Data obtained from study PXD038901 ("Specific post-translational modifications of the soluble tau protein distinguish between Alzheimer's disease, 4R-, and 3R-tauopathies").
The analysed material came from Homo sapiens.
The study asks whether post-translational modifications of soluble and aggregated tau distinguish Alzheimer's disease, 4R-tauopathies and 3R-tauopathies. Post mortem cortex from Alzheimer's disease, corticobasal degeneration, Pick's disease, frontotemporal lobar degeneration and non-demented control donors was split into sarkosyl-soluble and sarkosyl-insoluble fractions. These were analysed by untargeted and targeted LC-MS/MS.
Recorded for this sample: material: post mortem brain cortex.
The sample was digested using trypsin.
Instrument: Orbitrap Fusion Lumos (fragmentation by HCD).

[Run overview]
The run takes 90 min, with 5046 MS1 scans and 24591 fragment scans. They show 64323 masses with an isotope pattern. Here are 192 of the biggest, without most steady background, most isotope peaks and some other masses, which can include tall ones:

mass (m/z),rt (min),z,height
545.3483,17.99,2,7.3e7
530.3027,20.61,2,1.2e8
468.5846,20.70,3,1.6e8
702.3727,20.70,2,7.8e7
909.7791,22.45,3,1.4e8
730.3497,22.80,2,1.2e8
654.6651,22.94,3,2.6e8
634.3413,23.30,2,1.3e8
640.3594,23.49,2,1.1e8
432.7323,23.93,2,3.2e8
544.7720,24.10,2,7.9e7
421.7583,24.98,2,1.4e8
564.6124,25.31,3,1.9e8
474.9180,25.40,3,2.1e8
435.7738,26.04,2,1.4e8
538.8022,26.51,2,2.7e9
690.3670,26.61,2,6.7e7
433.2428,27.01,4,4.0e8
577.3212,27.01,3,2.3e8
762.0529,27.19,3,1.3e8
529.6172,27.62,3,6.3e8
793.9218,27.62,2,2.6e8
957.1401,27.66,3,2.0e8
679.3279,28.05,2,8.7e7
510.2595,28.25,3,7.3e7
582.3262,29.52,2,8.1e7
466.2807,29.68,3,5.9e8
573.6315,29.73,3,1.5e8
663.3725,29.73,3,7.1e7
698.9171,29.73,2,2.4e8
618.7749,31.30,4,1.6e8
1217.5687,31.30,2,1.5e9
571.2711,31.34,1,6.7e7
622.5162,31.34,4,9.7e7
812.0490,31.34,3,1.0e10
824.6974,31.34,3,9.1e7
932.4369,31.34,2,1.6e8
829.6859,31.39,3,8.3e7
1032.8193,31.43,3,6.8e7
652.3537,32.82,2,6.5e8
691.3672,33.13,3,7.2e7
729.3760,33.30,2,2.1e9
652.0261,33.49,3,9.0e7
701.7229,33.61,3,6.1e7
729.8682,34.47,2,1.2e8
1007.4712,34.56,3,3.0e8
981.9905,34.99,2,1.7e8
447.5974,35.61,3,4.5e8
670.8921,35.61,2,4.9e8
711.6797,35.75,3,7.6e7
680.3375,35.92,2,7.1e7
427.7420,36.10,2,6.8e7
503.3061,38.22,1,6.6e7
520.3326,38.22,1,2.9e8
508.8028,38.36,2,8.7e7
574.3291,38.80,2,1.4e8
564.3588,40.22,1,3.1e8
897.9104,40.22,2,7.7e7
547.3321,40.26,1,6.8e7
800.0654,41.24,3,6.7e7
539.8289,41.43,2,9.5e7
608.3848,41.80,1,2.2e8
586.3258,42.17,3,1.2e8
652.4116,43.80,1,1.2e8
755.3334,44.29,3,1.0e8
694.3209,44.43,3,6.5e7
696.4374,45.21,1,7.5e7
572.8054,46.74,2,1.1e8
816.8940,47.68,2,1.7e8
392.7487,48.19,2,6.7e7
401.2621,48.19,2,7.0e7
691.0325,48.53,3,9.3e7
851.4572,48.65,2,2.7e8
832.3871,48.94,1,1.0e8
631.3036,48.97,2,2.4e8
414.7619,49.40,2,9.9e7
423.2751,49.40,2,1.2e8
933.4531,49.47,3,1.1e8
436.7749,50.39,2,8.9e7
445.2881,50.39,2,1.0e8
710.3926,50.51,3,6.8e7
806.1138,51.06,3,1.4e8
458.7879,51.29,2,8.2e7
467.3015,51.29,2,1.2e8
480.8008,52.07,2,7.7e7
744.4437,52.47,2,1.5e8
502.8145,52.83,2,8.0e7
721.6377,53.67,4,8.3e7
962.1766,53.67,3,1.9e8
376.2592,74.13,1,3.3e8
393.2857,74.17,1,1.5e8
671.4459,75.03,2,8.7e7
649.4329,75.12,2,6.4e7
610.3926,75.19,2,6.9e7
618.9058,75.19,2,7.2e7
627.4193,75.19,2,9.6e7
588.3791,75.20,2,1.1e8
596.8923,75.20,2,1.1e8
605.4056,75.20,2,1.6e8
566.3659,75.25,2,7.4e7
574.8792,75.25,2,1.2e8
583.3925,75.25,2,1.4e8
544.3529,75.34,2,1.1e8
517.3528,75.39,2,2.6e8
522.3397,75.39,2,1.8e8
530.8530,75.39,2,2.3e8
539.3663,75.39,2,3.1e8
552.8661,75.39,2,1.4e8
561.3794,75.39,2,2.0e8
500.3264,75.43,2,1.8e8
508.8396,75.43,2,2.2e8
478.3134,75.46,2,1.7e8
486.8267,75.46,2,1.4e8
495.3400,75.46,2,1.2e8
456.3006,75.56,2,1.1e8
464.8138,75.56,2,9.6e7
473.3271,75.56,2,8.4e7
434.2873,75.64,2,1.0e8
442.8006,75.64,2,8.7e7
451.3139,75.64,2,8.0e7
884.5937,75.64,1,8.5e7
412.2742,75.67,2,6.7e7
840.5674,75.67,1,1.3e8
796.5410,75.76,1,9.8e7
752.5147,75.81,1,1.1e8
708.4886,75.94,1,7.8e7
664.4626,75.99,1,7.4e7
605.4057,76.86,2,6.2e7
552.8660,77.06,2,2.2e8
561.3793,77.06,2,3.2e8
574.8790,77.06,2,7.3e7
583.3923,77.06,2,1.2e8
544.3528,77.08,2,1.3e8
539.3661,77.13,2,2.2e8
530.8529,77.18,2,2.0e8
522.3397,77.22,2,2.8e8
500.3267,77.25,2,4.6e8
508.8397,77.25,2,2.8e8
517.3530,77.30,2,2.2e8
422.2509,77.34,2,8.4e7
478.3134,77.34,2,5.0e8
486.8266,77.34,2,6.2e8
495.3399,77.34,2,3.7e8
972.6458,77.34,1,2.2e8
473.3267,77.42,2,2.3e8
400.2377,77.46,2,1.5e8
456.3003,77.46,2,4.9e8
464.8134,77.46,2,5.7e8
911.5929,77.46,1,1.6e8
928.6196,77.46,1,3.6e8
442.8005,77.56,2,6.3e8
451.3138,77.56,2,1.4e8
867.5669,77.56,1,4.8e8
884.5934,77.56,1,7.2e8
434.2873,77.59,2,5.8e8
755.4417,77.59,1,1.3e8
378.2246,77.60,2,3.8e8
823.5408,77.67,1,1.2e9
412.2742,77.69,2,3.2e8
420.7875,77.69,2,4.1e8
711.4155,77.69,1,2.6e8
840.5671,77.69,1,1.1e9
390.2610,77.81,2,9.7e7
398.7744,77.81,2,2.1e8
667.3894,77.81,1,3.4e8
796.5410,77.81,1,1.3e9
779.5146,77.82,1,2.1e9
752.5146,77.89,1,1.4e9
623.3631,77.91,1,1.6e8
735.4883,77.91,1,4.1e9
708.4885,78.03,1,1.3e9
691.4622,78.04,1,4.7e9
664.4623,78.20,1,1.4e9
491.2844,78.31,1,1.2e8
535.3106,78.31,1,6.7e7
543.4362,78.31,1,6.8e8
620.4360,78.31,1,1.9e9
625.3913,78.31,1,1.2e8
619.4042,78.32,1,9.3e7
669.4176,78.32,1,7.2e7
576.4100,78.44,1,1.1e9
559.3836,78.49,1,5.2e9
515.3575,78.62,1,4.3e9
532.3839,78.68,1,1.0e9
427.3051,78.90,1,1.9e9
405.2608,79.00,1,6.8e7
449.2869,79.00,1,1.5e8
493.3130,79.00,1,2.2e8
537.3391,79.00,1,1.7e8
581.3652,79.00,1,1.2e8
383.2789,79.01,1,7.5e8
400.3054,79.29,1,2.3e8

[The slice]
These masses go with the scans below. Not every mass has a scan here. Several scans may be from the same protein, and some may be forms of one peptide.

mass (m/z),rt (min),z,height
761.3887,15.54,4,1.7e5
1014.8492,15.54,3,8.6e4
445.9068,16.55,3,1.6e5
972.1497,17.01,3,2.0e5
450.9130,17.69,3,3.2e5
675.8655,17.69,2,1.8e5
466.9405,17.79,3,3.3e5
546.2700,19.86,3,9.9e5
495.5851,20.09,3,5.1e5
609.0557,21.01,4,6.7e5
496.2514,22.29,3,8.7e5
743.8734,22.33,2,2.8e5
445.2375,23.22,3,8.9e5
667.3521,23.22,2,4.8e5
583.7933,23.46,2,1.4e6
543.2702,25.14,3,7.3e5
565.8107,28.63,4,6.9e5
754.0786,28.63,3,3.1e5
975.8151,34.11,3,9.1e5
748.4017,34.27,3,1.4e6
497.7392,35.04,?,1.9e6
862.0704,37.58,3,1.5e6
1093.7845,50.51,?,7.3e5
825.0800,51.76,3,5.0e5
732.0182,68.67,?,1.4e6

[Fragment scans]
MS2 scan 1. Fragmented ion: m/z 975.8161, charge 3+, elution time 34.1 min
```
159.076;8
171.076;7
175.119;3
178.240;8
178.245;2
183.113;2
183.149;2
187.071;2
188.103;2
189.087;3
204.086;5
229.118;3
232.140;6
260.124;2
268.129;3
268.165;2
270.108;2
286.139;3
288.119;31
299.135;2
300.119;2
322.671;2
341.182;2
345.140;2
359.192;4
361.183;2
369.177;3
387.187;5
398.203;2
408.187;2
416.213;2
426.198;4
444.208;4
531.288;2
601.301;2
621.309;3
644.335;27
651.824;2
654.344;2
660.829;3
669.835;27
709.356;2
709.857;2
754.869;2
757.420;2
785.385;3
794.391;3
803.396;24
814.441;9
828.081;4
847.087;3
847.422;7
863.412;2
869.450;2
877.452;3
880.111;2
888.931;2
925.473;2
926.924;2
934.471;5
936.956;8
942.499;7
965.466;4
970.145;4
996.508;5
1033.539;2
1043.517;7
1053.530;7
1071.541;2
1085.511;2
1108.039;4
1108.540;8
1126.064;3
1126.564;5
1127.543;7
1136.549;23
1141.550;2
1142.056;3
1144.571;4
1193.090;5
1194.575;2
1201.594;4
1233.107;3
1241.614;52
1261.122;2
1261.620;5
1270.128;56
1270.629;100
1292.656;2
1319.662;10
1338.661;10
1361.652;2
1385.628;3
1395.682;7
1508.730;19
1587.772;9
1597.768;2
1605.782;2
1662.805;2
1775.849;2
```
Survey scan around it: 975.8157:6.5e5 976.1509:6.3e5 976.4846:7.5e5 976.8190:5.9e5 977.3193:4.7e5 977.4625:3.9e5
Possible peptides: {"TGEVGPLGERGPP(ox)GPP(ox)GPP(ox)GEQGLP(ox)GLEGR": "fair"}
Protein: Collagen alpha-3(V) chain (COL5A3, P25940), if the peptide is right
Explained peaks: {"159.076": "b2", "171.076": "internal P(ox)G", "175.119": "y1", "187.071": "internal GE", "229.118": "internal EV", "232.140": "y2", "260.124": "a3", "268.129": "internal GPP(ox)", "268.165": "internal GPL", "270.108": "b3-H2O", "286.139": "internal GEV", "288.119": "b3", "300.119": "internal P(ox)GE", "322.671": "y6++", "341.182": "internal GLP(ox)G", "359.192": "a4", "361.183": "y3", "369.177": "b4-H2O", "387.187": "b4", "416.213": "a5", "426.198": "b5-H2O", "444.208": "b5", "531.288": "y5", "621.309": "y12++", "644.335": "y6", "651.824": "b14-H2O++", "654.344": "b7", "660.829": "b14++", "669.835": "y13++", "709.356": "b15++", "709.857": "b15++ 13C", "754.869": "y15++", "757.420": "y7", "785.385": "b17-H2O++", "794.391": "b17++", "803.396": "y16++", "814.441": "y8", "880.111": "y27+++", "925.473": "y9-NH3", "936.956": "y19++", "942.499": "y9", "965.466": "y20++", "970.145": "precursor-NH3+++", "996.508": "b10", "1043.517": "y21++", "1053.530": "b11", "1071.541": "y10", "1108.039": "y22++", "1108.540": "y22++ 13C", "1127.543": "y23-H2O++", "1136.549": "y23++", "1141.550": "b24++", "1142.056": "b24++ 13C", "1193.090": "y24++", "1233.107": "y25-NH3++", "1241.614": "y12", "1261.122": "y26-H2O++", "1261.620": "y26-NH3++", "1270.128": "y26++", "1270.629": "y26++ 13C", "1319.662": "y27++", "1338.661": "y13", "1395.682": "y14", "1508.730": "y15", "1587.772": "b17", "1605.782": "y16", "1662.805": "y17", "1775.849": "y18"}

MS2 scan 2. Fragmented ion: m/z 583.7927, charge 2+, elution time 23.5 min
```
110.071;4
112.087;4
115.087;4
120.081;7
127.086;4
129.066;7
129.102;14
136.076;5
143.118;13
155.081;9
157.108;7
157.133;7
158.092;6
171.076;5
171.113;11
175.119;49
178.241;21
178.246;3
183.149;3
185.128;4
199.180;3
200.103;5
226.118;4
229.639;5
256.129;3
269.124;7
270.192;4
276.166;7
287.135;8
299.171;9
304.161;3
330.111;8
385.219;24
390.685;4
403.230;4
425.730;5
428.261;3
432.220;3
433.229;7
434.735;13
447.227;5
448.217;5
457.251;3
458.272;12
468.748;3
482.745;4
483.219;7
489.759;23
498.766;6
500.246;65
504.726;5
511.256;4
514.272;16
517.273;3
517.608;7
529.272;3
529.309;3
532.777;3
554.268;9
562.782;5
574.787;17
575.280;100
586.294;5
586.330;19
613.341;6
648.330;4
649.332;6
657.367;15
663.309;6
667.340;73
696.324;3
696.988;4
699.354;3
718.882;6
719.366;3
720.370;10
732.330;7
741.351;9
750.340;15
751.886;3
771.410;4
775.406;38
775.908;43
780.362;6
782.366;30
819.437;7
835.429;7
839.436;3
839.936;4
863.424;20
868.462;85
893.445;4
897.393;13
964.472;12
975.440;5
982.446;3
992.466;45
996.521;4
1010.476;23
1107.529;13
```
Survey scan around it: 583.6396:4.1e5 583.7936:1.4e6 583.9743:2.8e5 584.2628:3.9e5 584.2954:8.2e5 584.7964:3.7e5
Possible peptides: {"RLDDYSLER": "firm"}
Protein: Voltage-dependent P/Q-type calcium channel subunit alpha-1A (CACNA1A, O00555)
Explained peaks: {"112.087": "R-NH3 immonium", "136.076": "Y immonium", "157.108": "y1-H2O", "158.092": "y1-NH3", "175.119": "y1", "270.192": "b2", "287.135": "y2-NH3", "304.161": "y2", "385.219": "b3", "432.220": "b7++", "483.219": "b4-NH3", "500.246": "b4", "574.787": "precursor-H2O++", "575.280": "precursor-NH3++", "649.332": "y5-H2O", "663.309": "b5", "667.340": "y5", "732.330": "b6-H2O", "750.340": "b6", "782.366": "y6", "835.429": "a7", "863.424": "b7", "897.393": "y7", "964.472": "a8", "975.440": "b8-NH3", "992.466": "b8", "1010.476": "y8"}

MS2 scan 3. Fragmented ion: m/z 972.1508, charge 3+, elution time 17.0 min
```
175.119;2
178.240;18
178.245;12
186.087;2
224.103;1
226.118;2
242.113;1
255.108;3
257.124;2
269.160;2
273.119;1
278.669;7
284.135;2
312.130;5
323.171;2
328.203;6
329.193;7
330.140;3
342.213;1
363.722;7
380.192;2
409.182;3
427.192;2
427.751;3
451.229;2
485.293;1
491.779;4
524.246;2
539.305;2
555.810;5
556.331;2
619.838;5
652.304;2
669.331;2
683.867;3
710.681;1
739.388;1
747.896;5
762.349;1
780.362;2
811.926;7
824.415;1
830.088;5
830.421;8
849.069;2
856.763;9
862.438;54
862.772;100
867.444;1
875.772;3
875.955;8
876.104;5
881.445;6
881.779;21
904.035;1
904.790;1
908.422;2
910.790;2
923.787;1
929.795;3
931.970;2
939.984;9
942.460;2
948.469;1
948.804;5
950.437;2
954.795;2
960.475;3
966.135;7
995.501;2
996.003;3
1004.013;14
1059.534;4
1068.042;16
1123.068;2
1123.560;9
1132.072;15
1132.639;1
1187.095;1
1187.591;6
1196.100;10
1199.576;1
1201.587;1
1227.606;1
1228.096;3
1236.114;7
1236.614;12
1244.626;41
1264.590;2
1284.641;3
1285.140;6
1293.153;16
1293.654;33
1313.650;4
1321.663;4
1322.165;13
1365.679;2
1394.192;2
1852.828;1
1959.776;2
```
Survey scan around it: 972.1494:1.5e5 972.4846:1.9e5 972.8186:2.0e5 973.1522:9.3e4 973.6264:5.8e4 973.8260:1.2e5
Possible peptides: {"AGGSGPPQQQQQQQQQQQQQAVARPGR": "firm"}
Protein: Voltage-dependent P/Q-type calcium channel subunit alpha-1A (CACNA1A, O00555)
Explained peaks: {"175.119": "y1", "186.087": "b3", "224.103": "internal SGP-H2O", "226.118": "internal PQ", "242.113": "internal SGP", "255.108": "b4-H2O", "257.124": "internal QQ", "273.119": "b4", "278.669": "y5++", "312.130": "b5-H2O", "323.171": "internal PPQ", "328.203": "y6++", "329.193": "y3", "330.140": "b5", "363.722": "y7++", "380.192": "internal GPPQ", "409.182": "b6-H2O", "427.192": "b6", "427.751": "y8++", "451.229": "internal PPQQ", "485.293": "y4", "491.779": "y9++", "524.246": "b7", "539.305": "y5-NH3", "555.810": "y10++", "556.331": "y5", "619.838": "y11++", "652.304": "b8", "683.867": "y12++", "739.388": "y13-NH3++", "747.896": "y13++", "762.349": "b9-H2O", "780.362": "b9", "811.926": "y14++", "867.444": "y15-NH3++", "875.955": "y15++", "908.422": "b10", "939.984": "y16++", "948.469": "y26+++", "995.501": "y17-NH3++", "996.003": "y17-NH3++ 13C", "1004.013": "y17++", "1059.534": "y18-NH3++", "1068.042": "y18++", "1123.560": "y19-NH3++", "1132.072": "y19++", "1187.591": "y20-NH3++", "1196.100": "y20++", "1236.114": "y21-NH3++", "1236.614": "y21-NH3++ 13C", "1244.626": "y21++", "1293.153": "y22++", "1293.654": "y22++ 13C", "1321.663": "y23++"}

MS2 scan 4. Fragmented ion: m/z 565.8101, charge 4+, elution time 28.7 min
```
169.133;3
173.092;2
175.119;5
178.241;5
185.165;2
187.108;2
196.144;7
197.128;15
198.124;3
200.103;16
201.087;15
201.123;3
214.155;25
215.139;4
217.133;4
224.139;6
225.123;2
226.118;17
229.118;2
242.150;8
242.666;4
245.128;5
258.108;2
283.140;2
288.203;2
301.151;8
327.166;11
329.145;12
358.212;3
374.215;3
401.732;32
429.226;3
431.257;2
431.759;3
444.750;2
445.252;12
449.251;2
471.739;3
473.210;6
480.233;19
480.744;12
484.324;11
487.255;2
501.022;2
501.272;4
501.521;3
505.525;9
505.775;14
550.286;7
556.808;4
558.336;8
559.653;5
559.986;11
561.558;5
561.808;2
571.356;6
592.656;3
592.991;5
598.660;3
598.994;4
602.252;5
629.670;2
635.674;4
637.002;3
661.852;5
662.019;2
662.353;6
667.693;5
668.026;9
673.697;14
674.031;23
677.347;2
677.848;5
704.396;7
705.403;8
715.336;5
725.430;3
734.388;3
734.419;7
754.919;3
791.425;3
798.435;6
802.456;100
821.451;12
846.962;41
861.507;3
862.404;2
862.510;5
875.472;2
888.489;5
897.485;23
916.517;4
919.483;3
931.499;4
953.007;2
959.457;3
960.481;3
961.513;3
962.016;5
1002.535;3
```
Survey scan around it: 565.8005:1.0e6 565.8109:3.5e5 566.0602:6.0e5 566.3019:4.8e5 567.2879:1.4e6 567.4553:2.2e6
Possible peptides: {"QLPQTPSTPRPHVSYSPVIR": "firm"}
Protein: Voltage-dependent P/Q-type calcium channel subunit alpha-1A (CACNA1A, O00555)
Explained peaks: {"175.119": "y1", "214.155": "a2", "224.139": "b2-H2O", "225.123": "b2-NH3", "242.150": "b2", "242.666": "y4++", "288.203": "y2", "327.166": "internal PQT", "449.251": "b4-H2O", "484.324": "y4", "505.525": "y18++++", "505.775": "y18++++ 13C", "561.558": "precursor-NH3++++", "561.808": "precursor-NH3++++ 13C", "571.356": "y5", "598.660": "y16+++", "598.994": "y16+++ 13C", "661.852": "b12-H2O++", "662.353": "b12-H2O++ 13C", "673.697": "y18+++", "674.031": "y18+++ 13C", "704.396": "y12++", "734.388": "b7-H2O", "734.419": "y6", "754.919": "y13++", "798.435": "y14++", "821.451": "y7", "846.962": "y15++", "888.489": "y16-H2O++", "897.485": "y16++", "953.007": "y17-NH3++", "961.513": "y17++", "962.016": "y17++ 13C"}
Another precursor seems to contribute: GAAEPFLAQAR/2 at m/z 565.80, with b3 200.103, b4 329.145, y3 374.215, y4 445.252, y5 558.336, y6 705.403, y7 802.456, y8 931.499, y9 1002.535

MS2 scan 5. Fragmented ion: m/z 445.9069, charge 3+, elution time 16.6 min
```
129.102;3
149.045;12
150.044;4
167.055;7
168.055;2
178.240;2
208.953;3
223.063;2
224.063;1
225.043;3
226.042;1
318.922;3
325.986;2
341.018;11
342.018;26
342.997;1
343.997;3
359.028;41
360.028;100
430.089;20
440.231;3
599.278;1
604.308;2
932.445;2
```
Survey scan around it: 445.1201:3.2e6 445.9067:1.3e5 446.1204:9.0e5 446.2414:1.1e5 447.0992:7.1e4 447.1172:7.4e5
Possible peptides: {"KFKYGIEEHGK": "good"}
Protein: Gap junction alpha-1 protein (GJA1, P17302)
Explained peaks: {"129.102": "y1-H2O", "440.231": "precursor-NH3+++", "599.278": "y5", "604.308": "y10++", "932.445": "y8"}

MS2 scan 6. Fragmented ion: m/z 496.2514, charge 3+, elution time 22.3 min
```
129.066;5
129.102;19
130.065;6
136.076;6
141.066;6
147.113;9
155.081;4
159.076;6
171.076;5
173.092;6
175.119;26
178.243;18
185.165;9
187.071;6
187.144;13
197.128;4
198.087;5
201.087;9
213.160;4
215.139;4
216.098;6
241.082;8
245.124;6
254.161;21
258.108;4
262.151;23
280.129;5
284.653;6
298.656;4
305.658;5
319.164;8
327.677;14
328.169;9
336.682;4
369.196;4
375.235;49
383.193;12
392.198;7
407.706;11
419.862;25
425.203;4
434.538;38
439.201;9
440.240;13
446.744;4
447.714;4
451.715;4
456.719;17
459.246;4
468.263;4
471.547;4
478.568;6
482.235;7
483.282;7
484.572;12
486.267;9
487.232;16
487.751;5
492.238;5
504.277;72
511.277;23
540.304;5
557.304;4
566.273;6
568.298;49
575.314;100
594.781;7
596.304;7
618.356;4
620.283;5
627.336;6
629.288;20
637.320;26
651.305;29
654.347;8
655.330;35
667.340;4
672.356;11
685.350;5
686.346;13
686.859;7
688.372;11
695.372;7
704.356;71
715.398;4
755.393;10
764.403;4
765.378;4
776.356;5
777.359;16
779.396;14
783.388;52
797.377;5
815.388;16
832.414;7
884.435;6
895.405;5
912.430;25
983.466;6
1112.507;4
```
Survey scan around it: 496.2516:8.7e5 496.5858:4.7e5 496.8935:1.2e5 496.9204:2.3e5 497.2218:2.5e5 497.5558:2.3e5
Possible peptides: {"RPWAGSQEAELSR": "firm"}
Protein: Voltage-dependent P/Q-type calcium channel subunit alpha-1A (CACNA1A, O00555)
Explained peaks: {"129.066": "internal AG", "173.092": "internal EA-CO", "175.119": "y1", "198.087": "internal SQ-H2O", "201.087": "internal EA", "216.098": "internal SQ", "245.124": "y2-NH3", "254.161": "b2", "258.108": "internal QE", "262.151": "y2", "284.653": "b5++", "319.164": "b6-H2O++", "328.169": "b6++", "375.235": "y3", "383.193": "b7-H2O++", "392.198": "b7++", "407.706": "y7-H2O++", "440.240": "b3", "447.714": "b8-H2O++", "451.715": "y8-NH3++", "456.719": "b8++", "483.282": "a4", "486.267": "y4-H2O", "492.238": "b9++", "504.277": "y4", "511.277": "b4", "540.304": "a5", "557.304": "y5-H2O", "568.298": "b5", "575.314": "y5", "627.336": "a6", "637.320": "b6-H2O", "655.330": "b6", "686.346": "y6-H2O", "704.356": "y6", "755.393": "a7", "765.378": "b7-H2O", "783.388": "b7", "815.388": "y7-NH3", "832.414": "y7", "884.435": "a8", "895.405": "b8-NH3", "912.430": "b8", "983.466": "b9", "1112.507": "b10"}

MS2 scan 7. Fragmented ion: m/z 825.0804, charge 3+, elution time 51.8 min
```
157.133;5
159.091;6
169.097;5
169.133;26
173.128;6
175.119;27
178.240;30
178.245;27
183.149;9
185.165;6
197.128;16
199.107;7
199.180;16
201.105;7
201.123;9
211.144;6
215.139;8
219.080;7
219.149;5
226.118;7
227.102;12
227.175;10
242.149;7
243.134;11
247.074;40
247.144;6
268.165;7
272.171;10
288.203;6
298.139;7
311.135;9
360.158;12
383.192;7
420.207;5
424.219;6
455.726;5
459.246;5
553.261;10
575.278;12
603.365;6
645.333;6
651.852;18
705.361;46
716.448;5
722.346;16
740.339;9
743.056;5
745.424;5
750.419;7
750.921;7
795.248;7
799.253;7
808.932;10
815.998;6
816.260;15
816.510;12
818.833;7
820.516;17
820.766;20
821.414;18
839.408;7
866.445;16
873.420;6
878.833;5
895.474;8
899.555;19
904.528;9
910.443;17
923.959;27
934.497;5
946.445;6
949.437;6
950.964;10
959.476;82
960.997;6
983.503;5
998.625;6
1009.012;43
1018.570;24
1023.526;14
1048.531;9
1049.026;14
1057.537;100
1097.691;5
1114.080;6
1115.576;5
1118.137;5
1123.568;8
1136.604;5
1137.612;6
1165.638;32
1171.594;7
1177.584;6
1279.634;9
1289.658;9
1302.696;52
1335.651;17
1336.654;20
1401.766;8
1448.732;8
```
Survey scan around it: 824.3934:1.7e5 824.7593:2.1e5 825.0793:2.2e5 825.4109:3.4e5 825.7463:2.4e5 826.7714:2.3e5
Possible peptides: {"MDLPVADDNTVHFNSTLMALIR": "firm"}
Protein: Voltage-dependent P/Q-type calcium channel subunit alpha-1A (CACNA1A, O00555)
Explained peaks: {"169.133": "internal PV-CO", "173.128": "internal TV-CO", "175.119": "y1", "183.149": "internal LP-CO", "197.128": "internal PV", "199.180": "internal LI-CO", "201.123": "internal TV", "211.144": "internal LP", "215.139": "internal TL", "219.080": "a2", "227.175": "internal LI", "247.074": "b2", "268.165": "internal PVA", "288.203": "y2", "360.158": "b3", "383.192": "internal PVAD", "603.365": "y5", "651.852": "y11++", "705.361": "y19+++", "716.448": "y6", "743.056": "y20+++", "808.932": "y14++", "866.445": "y15++", "904.528": "y8", "923.959": "y16++", "950.964": "y17-NH3++", "959.476": "y17++", "1009.012": "y18++", "1018.570": "y9", "1048.531": "y19-H2O++", "1049.026": "y19-NH3++", "1057.537": "y19++", "1114.080": "y20++", "1165.638": "y10", "1171.594": "y21++", "1302.696": "y11", "1401.766": "y12"}

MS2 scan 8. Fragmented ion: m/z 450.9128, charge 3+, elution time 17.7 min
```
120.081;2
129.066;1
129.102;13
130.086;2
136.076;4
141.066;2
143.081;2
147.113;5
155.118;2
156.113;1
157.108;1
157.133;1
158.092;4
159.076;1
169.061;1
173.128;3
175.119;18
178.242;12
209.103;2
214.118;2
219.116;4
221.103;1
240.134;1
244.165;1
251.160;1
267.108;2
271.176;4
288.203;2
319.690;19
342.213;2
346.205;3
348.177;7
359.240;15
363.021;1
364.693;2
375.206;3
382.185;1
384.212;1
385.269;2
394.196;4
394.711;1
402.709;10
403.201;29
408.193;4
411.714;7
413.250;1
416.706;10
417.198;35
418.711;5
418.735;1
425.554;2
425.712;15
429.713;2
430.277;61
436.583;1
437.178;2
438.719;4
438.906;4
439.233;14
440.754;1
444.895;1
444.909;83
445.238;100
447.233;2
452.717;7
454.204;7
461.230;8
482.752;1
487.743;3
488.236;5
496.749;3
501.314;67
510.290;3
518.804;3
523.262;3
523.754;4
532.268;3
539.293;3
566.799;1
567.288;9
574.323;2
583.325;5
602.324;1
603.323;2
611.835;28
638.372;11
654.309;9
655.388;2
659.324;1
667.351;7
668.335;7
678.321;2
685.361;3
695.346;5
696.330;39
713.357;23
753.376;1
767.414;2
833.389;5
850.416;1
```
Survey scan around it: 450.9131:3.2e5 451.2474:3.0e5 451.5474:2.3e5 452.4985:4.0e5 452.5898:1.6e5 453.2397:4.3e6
Possible peptides: {"QGERLEHAAALR": "firm"}
Protein: GRIP1-associated protein 1 (GRIPAP1, Q4V328)
Explained peaks: {"143.081": "internal AA", "157.108": "y1-H2O", "158.092": "a2", "169.061": "b2-NH3", "175.119": "y1", "209.103": "internal HA", "214.118": "internal AAA", "251.160": "y5++", "267.108": "internal EH", "271.176": "y2-NH3", "288.203": "y2", "319.690": "y6++", "342.213": "y3-NH3", "346.205": "y9+++", "348.177": "b6-H2O++", "359.240": "y3", "375.206": "y7-H2O++", "384.212": "y7++", "413.250": "y4-NH3", "416.706": "b7-H2O++", "417.198": "b7-NH3++", "425.712": "b7++", "430.277": "y4", "440.754": "y8++", "444.909": "precursor-H2O+++", "445.238": "precursor-NH3+++", "452.717": "b8-NH3++", "454.204": "b4-NH3", "461.230": "b8++", "487.743": "b9-H2O++", "488.236": "b9-NH3++", "496.749": "b9++", "501.314": "y5", "510.290": "y9-NH3++", "518.804": "y9++", "523.262": "b10-H2O++", "523.754": "b10-NH3++", "532.268": "b10++", "567.288": "b5-NH3", "574.323": "y10-H2O++", "583.325": "y10++", "603.323": "y11-NH3++", "611.835": "y11++", "638.372": "y6", "685.361": "a6", "695.346": "b6-H2O", "696.330": "b6-NH3", "713.357": "b6", "767.414": "y7", "833.389": "b7-NH3", "850.416": "b7"}

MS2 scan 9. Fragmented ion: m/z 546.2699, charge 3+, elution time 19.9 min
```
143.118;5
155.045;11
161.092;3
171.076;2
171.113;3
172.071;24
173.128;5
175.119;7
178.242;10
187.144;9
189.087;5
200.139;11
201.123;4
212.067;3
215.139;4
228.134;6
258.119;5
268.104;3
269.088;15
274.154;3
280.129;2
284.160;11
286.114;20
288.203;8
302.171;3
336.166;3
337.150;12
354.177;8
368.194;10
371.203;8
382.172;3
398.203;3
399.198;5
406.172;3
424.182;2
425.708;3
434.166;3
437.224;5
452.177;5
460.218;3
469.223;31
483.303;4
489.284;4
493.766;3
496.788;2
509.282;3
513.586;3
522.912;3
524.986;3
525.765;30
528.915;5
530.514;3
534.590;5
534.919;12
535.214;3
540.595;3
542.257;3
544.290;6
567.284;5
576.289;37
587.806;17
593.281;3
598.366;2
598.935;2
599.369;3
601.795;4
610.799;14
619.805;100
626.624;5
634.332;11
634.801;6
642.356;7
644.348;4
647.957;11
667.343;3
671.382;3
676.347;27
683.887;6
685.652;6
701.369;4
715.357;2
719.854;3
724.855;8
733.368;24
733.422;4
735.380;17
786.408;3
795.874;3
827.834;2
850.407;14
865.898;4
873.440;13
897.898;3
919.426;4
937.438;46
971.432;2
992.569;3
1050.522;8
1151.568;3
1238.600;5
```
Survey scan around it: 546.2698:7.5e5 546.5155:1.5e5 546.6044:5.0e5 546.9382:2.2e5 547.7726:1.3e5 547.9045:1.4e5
Possible peptides: {"GNNLSTISDTSPM(ox)KR": "firm"}
Protein: Voltage-dependent P/Q-type calcium channel subunit alpha-1A (CACNA1A, O00555)
Explained peaks: {"155.045": "b2-NH3", "161.092": "internal ST-CO", "171.076": "internal ST-H2O", "172.071": "b2", "173.128": "internal LS-CO", "175.119": "y1", "187.144": "internal TI-CO", "189.087": "internal ST", "200.139": "internal NL-CO", "201.123": "internal LS", "215.139": "internal TI", "228.134": "internal NL", "258.119": "a3", "268.104": "b3-H2O", "269.088": "b3-NH3", "274.154": "y4++", "284.160": "internal LST-H2O", "286.114": "b3", "302.171": "internal LST", "368.194": "y6++", "371.203": "a4", "382.172": "b4-NH3", "399.198": "b4", "425.708": "y7++", "437.224": "y8-CH4SO++", "460.218": "y8-H2O++", "469.223": "y8++", "483.303": "y4-CH4SO", "493.766": "y9-CH4SO++", "525.765": "y9++", "540.595": "precursor-NH3+++", "544.290": "y10-CH4SO++", "567.284": "y10-H2O++", "576.289": "y10++", "587.806": "y11-CH4SO++", "610.799": "y11-H2O++", "619.805": "y11++", "634.332": "y5", "644.348": "y12-CH4SO++", "667.343": "y12-H2O++", "671.382": "y6-CH4SO", "676.347": "y12++", "701.369": "y13-CH4SO++", "724.855": "y13-NH3++", "733.368": "y13++", "735.380": "y6", "786.408": "y7-CH4SO", "850.407": "y7", "873.440": "y8-CH4SO", "919.426": "y8-H2O", "937.438": "y8", "1050.522": "y9", "1151.568": "y10", "1238.600": "y11"}

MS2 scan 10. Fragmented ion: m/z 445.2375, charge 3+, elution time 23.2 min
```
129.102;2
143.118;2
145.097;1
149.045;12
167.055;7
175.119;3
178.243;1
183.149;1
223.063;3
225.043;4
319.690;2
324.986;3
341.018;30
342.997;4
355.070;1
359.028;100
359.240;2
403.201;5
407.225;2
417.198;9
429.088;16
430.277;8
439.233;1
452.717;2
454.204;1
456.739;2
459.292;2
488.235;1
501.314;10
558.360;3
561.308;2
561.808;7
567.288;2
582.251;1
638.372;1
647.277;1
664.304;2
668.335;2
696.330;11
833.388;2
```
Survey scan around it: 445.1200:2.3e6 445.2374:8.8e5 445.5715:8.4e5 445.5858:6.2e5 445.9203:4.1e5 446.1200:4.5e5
Relative to scan 8, this peptide measures about 17.03 Da lighter. The peaks in common include that scan's y1, y3, y4, y5, y6 and y6++. Moved by the same mass, divided by the ion's charge: scan 8's b6 to 696.330, b7 to 833.388, b7++ to 417.198, b8++ to 452.717, b9++ to 488.235.
Possible peptides: {"(pyro)-QGERLEHAAALR": "firm"}
Protein: GRIP1-associated protein 1 (GRIPAP1, Q4V328)
Explained peaks: {"175.119": "y1", "319.690": "y6++", "359.240": "y3", "417.198": "b7++", "430.277": "y4", "439.233": "precursor-H2O+++", "452.717": "b8++", "454.204": "b4", "488.235": "b9++", "501.314": "y5", "567.288": "b5", "638.372": "y6", "668.335": "a6", "696.330": "b6", "833.388": "b7"}

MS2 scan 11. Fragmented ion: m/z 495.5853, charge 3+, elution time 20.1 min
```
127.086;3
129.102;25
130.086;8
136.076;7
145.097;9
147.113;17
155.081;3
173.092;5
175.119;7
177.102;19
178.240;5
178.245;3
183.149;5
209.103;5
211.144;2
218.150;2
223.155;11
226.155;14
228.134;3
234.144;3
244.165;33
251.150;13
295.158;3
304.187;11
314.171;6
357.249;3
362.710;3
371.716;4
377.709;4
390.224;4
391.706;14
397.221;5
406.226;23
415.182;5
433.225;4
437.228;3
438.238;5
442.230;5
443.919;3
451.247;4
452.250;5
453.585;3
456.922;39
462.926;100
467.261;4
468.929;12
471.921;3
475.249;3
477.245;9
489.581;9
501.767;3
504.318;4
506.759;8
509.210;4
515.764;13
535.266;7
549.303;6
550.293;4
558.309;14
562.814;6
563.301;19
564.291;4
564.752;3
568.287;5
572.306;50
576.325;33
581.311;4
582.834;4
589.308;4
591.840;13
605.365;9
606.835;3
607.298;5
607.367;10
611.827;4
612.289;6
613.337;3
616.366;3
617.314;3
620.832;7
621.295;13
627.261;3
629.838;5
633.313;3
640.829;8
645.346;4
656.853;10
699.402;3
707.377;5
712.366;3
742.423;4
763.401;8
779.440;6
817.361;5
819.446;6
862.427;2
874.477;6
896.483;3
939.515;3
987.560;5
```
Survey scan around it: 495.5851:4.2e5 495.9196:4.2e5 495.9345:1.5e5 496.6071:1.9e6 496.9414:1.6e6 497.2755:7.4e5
Possible peptides: {"GFSRKS(ph)HTFLPK": "fair", "GFS(ph)RKSHTFLPK": "speculative"}
Protein: 2',3'-cyclic-nucleotide 3'-phosphodiesterase (CNP, P09543)
Explained peaks for the first candidate: {"129.102": "y1-H2O", "130.086": "y1-NH3", "147.113": "y1", "177.102": "a2", "183.149": "internal LP-CO", "211.144": "internal LP", "226.155": "y2-H2O", "244.165": "y2", "357.249": "y3", "362.710": "y6-H2O++", "371.716": "y6++", "391.706": "b7-H3PO4++", "406.226": "y7-H3PO4++", "442.230": "b8-H3PO4++", "462.926": "precursor-H3PO4+++", "489.581": "precursor-H2O+++", "504.318": "y4", "515.764": "b9-H3PO4++", "558.309": "b5-H2O", "564.752": "b9++", "572.306": "b10-H3PO4++", "576.325": "b5", "591.840": "y10-H3PO4++", "605.365": "y5", "612.289": "b10-H2O++", "620.832": "b11-H3PO4++", "621.295": "b10++", "640.829": "y10++", "645.346": "b6-H3PO4", "742.423": "y6"}

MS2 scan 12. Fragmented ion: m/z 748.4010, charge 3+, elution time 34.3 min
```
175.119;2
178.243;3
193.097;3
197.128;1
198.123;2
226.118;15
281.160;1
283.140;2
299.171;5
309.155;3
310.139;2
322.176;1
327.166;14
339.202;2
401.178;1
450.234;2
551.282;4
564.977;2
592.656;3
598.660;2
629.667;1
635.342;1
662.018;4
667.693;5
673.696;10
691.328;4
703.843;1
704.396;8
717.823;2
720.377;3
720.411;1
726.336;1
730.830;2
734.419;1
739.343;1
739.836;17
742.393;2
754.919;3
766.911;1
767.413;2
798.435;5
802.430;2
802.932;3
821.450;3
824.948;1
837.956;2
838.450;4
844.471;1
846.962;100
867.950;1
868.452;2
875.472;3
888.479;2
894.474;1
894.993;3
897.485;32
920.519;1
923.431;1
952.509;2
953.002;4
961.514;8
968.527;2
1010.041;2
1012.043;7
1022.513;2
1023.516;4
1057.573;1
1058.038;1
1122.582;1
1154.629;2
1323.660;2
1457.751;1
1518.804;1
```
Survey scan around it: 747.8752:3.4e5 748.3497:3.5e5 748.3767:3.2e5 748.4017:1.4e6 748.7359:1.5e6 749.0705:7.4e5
Against scan 4, this peptide measures about 17.03 Da lighter. The peaks in common include scan 4's y7, y12++, y13++, y14++, y15++, y16++, y17++ and y18+++.
Possible peptides: {"(pyro)-QLPQTPSTPRPHVSYSPVIR": "firm"}
Protein: Voltage-dependent P/Q-type calcium channel subunit alpha-1A (CACNA1A, O00555)
Explained peaks: {"175.119": "y1", "197.128": "a2", "198.123": "internal PQ-CO", "226.118": "internal PQ", "309.155": "internal PQT-H2O", "322.176": "b3", "327.166": "internal PQT", "339.202": "internal LPQ", "450.234": "b4", "551.282": "b5", "673.696": "y18+++", "704.396": "y12++", "734.419": "y6", "742.393": "precursor-H2O+++", "754.919": "y13++", "798.435": "y14++", "821.450": "y7", "837.956": "y15-H2O++", "838.450": "y15-NH3++", "846.962": "y15++", "888.479": "y16-H2O++", "897.485": "y16++", "920.519": "y8", "952.509": "y17-H2O++", "953.002": "y17-NH3++", "961.514": "y17++", "1010.041": "y18++", "1057.573": "y9", "1154.629": "y10"}

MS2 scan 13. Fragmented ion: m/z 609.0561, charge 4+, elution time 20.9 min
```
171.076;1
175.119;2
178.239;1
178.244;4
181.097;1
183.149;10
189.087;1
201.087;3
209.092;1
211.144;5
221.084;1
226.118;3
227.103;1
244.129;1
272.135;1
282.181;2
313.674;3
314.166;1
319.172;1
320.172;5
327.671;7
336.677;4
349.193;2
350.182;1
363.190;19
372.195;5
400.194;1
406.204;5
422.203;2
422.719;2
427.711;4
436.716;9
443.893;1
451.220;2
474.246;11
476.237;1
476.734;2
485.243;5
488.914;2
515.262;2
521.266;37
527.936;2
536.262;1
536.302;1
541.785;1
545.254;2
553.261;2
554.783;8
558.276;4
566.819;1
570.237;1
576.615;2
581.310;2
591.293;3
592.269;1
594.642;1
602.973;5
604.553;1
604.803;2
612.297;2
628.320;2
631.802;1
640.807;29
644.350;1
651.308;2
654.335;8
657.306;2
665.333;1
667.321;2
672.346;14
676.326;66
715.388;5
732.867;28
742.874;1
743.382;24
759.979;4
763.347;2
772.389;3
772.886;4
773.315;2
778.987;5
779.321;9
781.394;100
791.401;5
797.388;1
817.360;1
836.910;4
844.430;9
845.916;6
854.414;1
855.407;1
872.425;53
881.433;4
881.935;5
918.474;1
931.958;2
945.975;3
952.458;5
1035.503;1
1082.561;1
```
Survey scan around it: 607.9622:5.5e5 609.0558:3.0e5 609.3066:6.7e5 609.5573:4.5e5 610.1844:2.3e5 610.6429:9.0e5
Possible peptides: {"RYPGPTAEPLAGDRPPTGGHSSGR": "firm"}
Protein: Voltage-dependent P/Q-type calcium channel subunit alpha-1A (CACNA1A, O00555)
Explained peaks: {"175.119": "y1", "183.149": "internal PL-CO", "201.087": "internal AE", "209.092": "internal EP-H2O", "211.144": "internal PL", "227.103": "internal EP", "272.135": "y5++", "282.181": "internal PLA", "319.172": "y3", "320.172": "b2", "327.671": "b6-H2O++", "336.677": "b6++", "363.190": "b7-H2O++", "372.195": "b7++", "400.194": "b3-NH3", "406.204": "y4", "427.711": "b8-H2O++", "436.716": "b8++", "451.220": "y14+++", "474.246": "b4", "476.237": "b9-H2O++", "476.734": "y10++", "485.243": "b9++", "488.914": "y15+++", "521.266": "y16+++", "541.785": "b10++", "553.261": "internal PGPTAE", "554.783": "y11++", "604.553": "precursor-H2O++++", "604.803": "precursor-NH3++++", "612.297": "y12++", "631.802": "y13-H2O++", "640.807": "y13++", "644.350": "a6", "654.335": "b6-H2O", "657.306": "y7", "667.321": "y14-H2O++", "672.346": "b6", "676.326": "y14++", "715.388": "a7", "732.867": "y15++", "743.382": "b7", "772.389": "y16-H2O++", "772.886": "y16-NH3++", "781.394": "y16++", "836.910": "y17-H2O++", "844.430": "a8", "845.916": "y17++", "854.414": "b8-H2O", "855.407": "y9", "872.425": "b8", "881.433": "y18++", "881.935": "y18++ 13C", "931.958": "y19++", "945.975": "b19++", "952.458": "y10", "1082.561": "b10"}

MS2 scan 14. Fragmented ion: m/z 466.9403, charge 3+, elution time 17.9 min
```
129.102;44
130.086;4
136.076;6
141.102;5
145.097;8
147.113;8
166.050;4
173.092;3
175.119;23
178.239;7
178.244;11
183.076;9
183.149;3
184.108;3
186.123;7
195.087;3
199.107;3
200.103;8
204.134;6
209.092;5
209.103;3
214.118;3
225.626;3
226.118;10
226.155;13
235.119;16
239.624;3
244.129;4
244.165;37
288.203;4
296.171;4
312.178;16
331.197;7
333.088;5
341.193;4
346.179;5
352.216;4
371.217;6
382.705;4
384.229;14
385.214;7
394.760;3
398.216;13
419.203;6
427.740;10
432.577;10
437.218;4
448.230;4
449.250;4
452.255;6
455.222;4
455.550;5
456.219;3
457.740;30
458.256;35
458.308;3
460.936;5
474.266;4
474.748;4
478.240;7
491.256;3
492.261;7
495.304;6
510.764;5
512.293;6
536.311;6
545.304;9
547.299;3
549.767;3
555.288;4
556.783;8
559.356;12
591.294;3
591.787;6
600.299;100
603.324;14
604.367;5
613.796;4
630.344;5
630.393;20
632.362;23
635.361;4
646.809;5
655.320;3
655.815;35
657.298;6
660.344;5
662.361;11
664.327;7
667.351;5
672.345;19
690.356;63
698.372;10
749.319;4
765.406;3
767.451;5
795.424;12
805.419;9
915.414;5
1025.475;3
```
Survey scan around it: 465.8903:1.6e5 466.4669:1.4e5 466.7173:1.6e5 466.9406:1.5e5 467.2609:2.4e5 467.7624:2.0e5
Possible peptides: {"GRAPLHHATLLGR": "good"}
Protein: Arf-GAP with coiled-coil, ANK repeat and PH domain-containing protein 3 (ACAP3, Q96P50)
Explained peaks: {"175.119": "y1", "384.229": "y7++", "385.214": "b7++", "458.308": "y4", "460.936": "precursor-H2O+++", "495.304": "b5", "559.356": "y5", "604.367": "a6", "630.393": "y6", "632.362": "b6", "767.451": "y7"}
Another precursor seems to contribute: FRDIASPK/2 at m/z 467.26, with y1 147.113, y2 244.165, y3 331.197, b3 419.203, b5 603.324, y6 630.344, b6 690.356

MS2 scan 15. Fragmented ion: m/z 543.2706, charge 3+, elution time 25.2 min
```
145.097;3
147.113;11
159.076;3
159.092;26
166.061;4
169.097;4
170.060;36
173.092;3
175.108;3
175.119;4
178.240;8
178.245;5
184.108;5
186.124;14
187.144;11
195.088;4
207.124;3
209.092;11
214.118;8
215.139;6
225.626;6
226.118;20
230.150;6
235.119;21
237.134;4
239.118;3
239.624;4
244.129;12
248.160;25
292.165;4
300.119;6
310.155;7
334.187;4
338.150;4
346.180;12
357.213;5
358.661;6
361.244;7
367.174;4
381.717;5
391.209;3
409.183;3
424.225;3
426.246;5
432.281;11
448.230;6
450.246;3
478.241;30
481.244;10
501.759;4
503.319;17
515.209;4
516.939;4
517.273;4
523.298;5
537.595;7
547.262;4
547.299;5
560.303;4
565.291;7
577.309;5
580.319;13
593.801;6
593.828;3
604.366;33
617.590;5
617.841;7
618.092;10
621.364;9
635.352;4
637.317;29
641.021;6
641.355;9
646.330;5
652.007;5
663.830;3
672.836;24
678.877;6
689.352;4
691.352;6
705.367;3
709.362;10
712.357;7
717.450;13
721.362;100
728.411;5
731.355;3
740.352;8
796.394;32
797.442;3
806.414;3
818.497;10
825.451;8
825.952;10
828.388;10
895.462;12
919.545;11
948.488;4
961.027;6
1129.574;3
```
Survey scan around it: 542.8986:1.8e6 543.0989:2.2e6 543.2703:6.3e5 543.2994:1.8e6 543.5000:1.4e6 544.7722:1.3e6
Possible peptides: {"WPASGPHVSEGPPGPR": "firm"}
Protein: Voltage-dependent P/Q-type calcium channel subunit alpha-1A (CACNA1A, O00555)
Explained peaks: {"159.092": "W immonium", "175.119": "y1", "334.187": "internal PHV", "346.180": "y7-H2O++", "367.174": "b7++", "391.209": "internal GPHV", "426.246": "y4", "448.230": "y9++", "481.244": "y15+++", "523.298": "y5", "537.595": "precursor-NH3+++", "547.262": "internal PASGPH", "565.291": "y11++", "580.319": "y6", "593.801": "y12++", "637.317": "y13++", "663.830": "y14-H2O++", "672.836": "y14++", "691.352": "y7-H2O", "709.362": "y7", "712.357": "y15-H2O++", "721.362": "y15++", "796.394": "y8", "895.462": "y9", "1129.574": "y11"}
Another precursor seems to contribute: DKPHVNVGTIGHVDHGKTTLTAAITK/5 at m/z 542.90, with y1 147.113, b2 244.129, y2 248.160, y3 361.244, y4 432.281, b4 478.241, y5 503.319, b5 577.309, y6 604.366, y7 717.450, y8 818.497, y9 919.545, b9 948.488

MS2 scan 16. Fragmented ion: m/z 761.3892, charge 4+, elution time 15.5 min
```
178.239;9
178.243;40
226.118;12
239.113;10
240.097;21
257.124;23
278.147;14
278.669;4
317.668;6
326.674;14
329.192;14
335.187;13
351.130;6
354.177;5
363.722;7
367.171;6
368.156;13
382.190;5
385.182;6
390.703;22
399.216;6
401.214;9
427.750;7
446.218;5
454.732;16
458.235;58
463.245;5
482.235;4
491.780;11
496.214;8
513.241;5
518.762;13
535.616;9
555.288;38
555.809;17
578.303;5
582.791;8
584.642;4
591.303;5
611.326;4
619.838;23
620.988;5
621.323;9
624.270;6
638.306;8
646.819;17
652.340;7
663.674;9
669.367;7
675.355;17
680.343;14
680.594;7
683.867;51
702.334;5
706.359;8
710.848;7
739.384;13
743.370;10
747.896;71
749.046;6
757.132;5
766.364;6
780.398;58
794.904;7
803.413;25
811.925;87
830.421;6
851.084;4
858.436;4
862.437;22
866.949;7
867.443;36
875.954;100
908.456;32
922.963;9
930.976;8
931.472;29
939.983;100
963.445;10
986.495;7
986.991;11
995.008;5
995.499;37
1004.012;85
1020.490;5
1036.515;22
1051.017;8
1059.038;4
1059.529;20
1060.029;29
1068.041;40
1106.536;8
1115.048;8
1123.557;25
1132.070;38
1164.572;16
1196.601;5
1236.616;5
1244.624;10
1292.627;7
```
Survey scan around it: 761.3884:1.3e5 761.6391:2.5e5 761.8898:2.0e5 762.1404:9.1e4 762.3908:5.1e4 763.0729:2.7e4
Compared with scan 3, this peptide measures about 128.10 Da heavier. The peaks in common include scan 3's y13++, y14++, y15++, y16++, y17++, y18++, y19++ and y21++. Moved by the same mass: that scan's b4 to 401.214 (b5 here), b5 to 458.235 (b6 here), b6 to 555.288 (b7 here), b7 to 652.340 (b8 here), b8 to 780.398 (b9 here).
Possible peptides: {"KAGGSGPPQQQQQQQQQQQQQAVARPGR": "firm"}
Protein: Voltage-dependent P/Q-type calcium channel subunit alpha-1A (CACNA1A, O00555)
Explained peaks: {"226.118": "internal PQ", "257.124": "internal QQ", "278.147": "b7++", "278.669": "y5++", "317.668": "b8-H2O++", "326.674": "b8++", "329.192": "y3", "354.177": "internal PQQ", "363.722": "y7++", "382.190": "b9-NH3++", "385.182": "internal QQQ", "390.703": "b9++", "401.214": "b5", "427.750": "y8++", "446.218": "b10-NH3++", "454.732": "b10++", "458.235": "b6", "482.235": "internal PQQQ", "491.780": "y9++", "513.241": "internal QQQQ", "518.762": "b11++", "555.288": "b7", "555.809": "y10++", "582.791": "b12++", "611.326": "y11-NH3++", "619.838": "y11++", "638.306": "b13-NH3++", "646.819": "b13++", "652.340": "b8", "675.355": "y12-NH3++", "683.867": "y12++", "702.334": "b14-NH3++", "710.848": "b14++", "739.384": "y13-NH3++", "747.896": "y13++", "757.132": "precursor-NH3++++", "766.364": "b15-NH3++", "780.398": "b9", "803.413": "y14-NH3++", "811.925": "y14++", "862.437": "y22+++", "867.443": "y15-NH3++", "875.954": "y15++", "908.456": "b10", "931.472": "y16-NH3++", "939.983": "y16++", "995.499": "y17-NH3++", "1004.012": "y17++", "1036.515": "b11", "1059.529": "y18-NH3++", "1060.029": "y18-NH3++ 13C", "1068.041": "y18++", "1123.557": "y19-NH3++", "1132.070": "y19++", "1164.572": "b12", "1244.624": "y21++", "1292.627": "b13"}

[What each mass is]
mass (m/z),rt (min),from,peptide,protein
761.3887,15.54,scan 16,KAGGSGPPQQQQQQQQQQQQQAVARPGR,CACNA1A
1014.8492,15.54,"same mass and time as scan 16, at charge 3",KAGGSGPPQQQQQQQQQQQQQAVARPGR,CACNA1A
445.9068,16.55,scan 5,KFKYGIEEHGK,GJA1
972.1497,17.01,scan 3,AGGSGPPQQQQQQQQQQQQQAVARPGR,CACNA1A
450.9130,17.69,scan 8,QGERLEHAAALR,GRIPAP1
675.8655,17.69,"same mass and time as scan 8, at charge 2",QGERLEHAAALR,GRIPAP1
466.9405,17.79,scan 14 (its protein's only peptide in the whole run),GRAPLHHATLLGR,ACAP3 (rests on one peptide)
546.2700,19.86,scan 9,GNNLSTISDTSPM(ox)KR,CACNA1A
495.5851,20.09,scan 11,GFSRKS(ph)HTFLPK (site uncertain),CNP
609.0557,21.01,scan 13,RYPGPTAEPLAGDRPPTGGHSSGR,CACNA1A
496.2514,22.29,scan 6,RPWAGSQEAELSR,CACNA1A
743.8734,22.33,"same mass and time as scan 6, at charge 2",RPWAGSQEAELSR,CACNA1A
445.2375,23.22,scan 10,(pyro)-QGERLEHAAALR,GRIPAP1
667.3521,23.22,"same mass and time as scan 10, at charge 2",(pyro)-QGERLEHAAALR,GRIPAP1
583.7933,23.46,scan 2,RLDDYSLER,CACNA1A
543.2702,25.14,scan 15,WPASGPHVSEGPPGPR,CACNA1A
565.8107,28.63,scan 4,QLPQTPSTPRPHVSYSPVIR,CACNA1A
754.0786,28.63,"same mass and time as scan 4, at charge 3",QLPQTPSTPRPHVSYSPVIR,CACNA1A
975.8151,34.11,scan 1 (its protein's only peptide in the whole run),TGEVGPLGERGPP(ox)GPP(ox)GPP(ox)GEQGLP(ox)GLEGR (uncertain),"COL5A3, if the peptide is right (rests on one peptide)"
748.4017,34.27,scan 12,(pyro)-QLPQTPSTPRPHVSYSPVIR,CACNA1A
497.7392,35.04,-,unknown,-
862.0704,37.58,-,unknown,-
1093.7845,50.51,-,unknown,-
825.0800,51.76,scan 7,MDLPVADDNTVHFNSTLMALIR,CACNA1A
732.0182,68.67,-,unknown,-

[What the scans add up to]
- Scans 2, 3, 4, 6, 7, 9, 12, 13, 15 and 16: 9 peptides of Voltage-dependent P/Q-type calcium channel subunit alpha-1A (CACNA1A, O00555). These scans cover residues 881-893, 1880-1901, 2109-2123, 2134-2142, 2285-2332, 2340-2363 and 2390-2405 of its 2506 residues.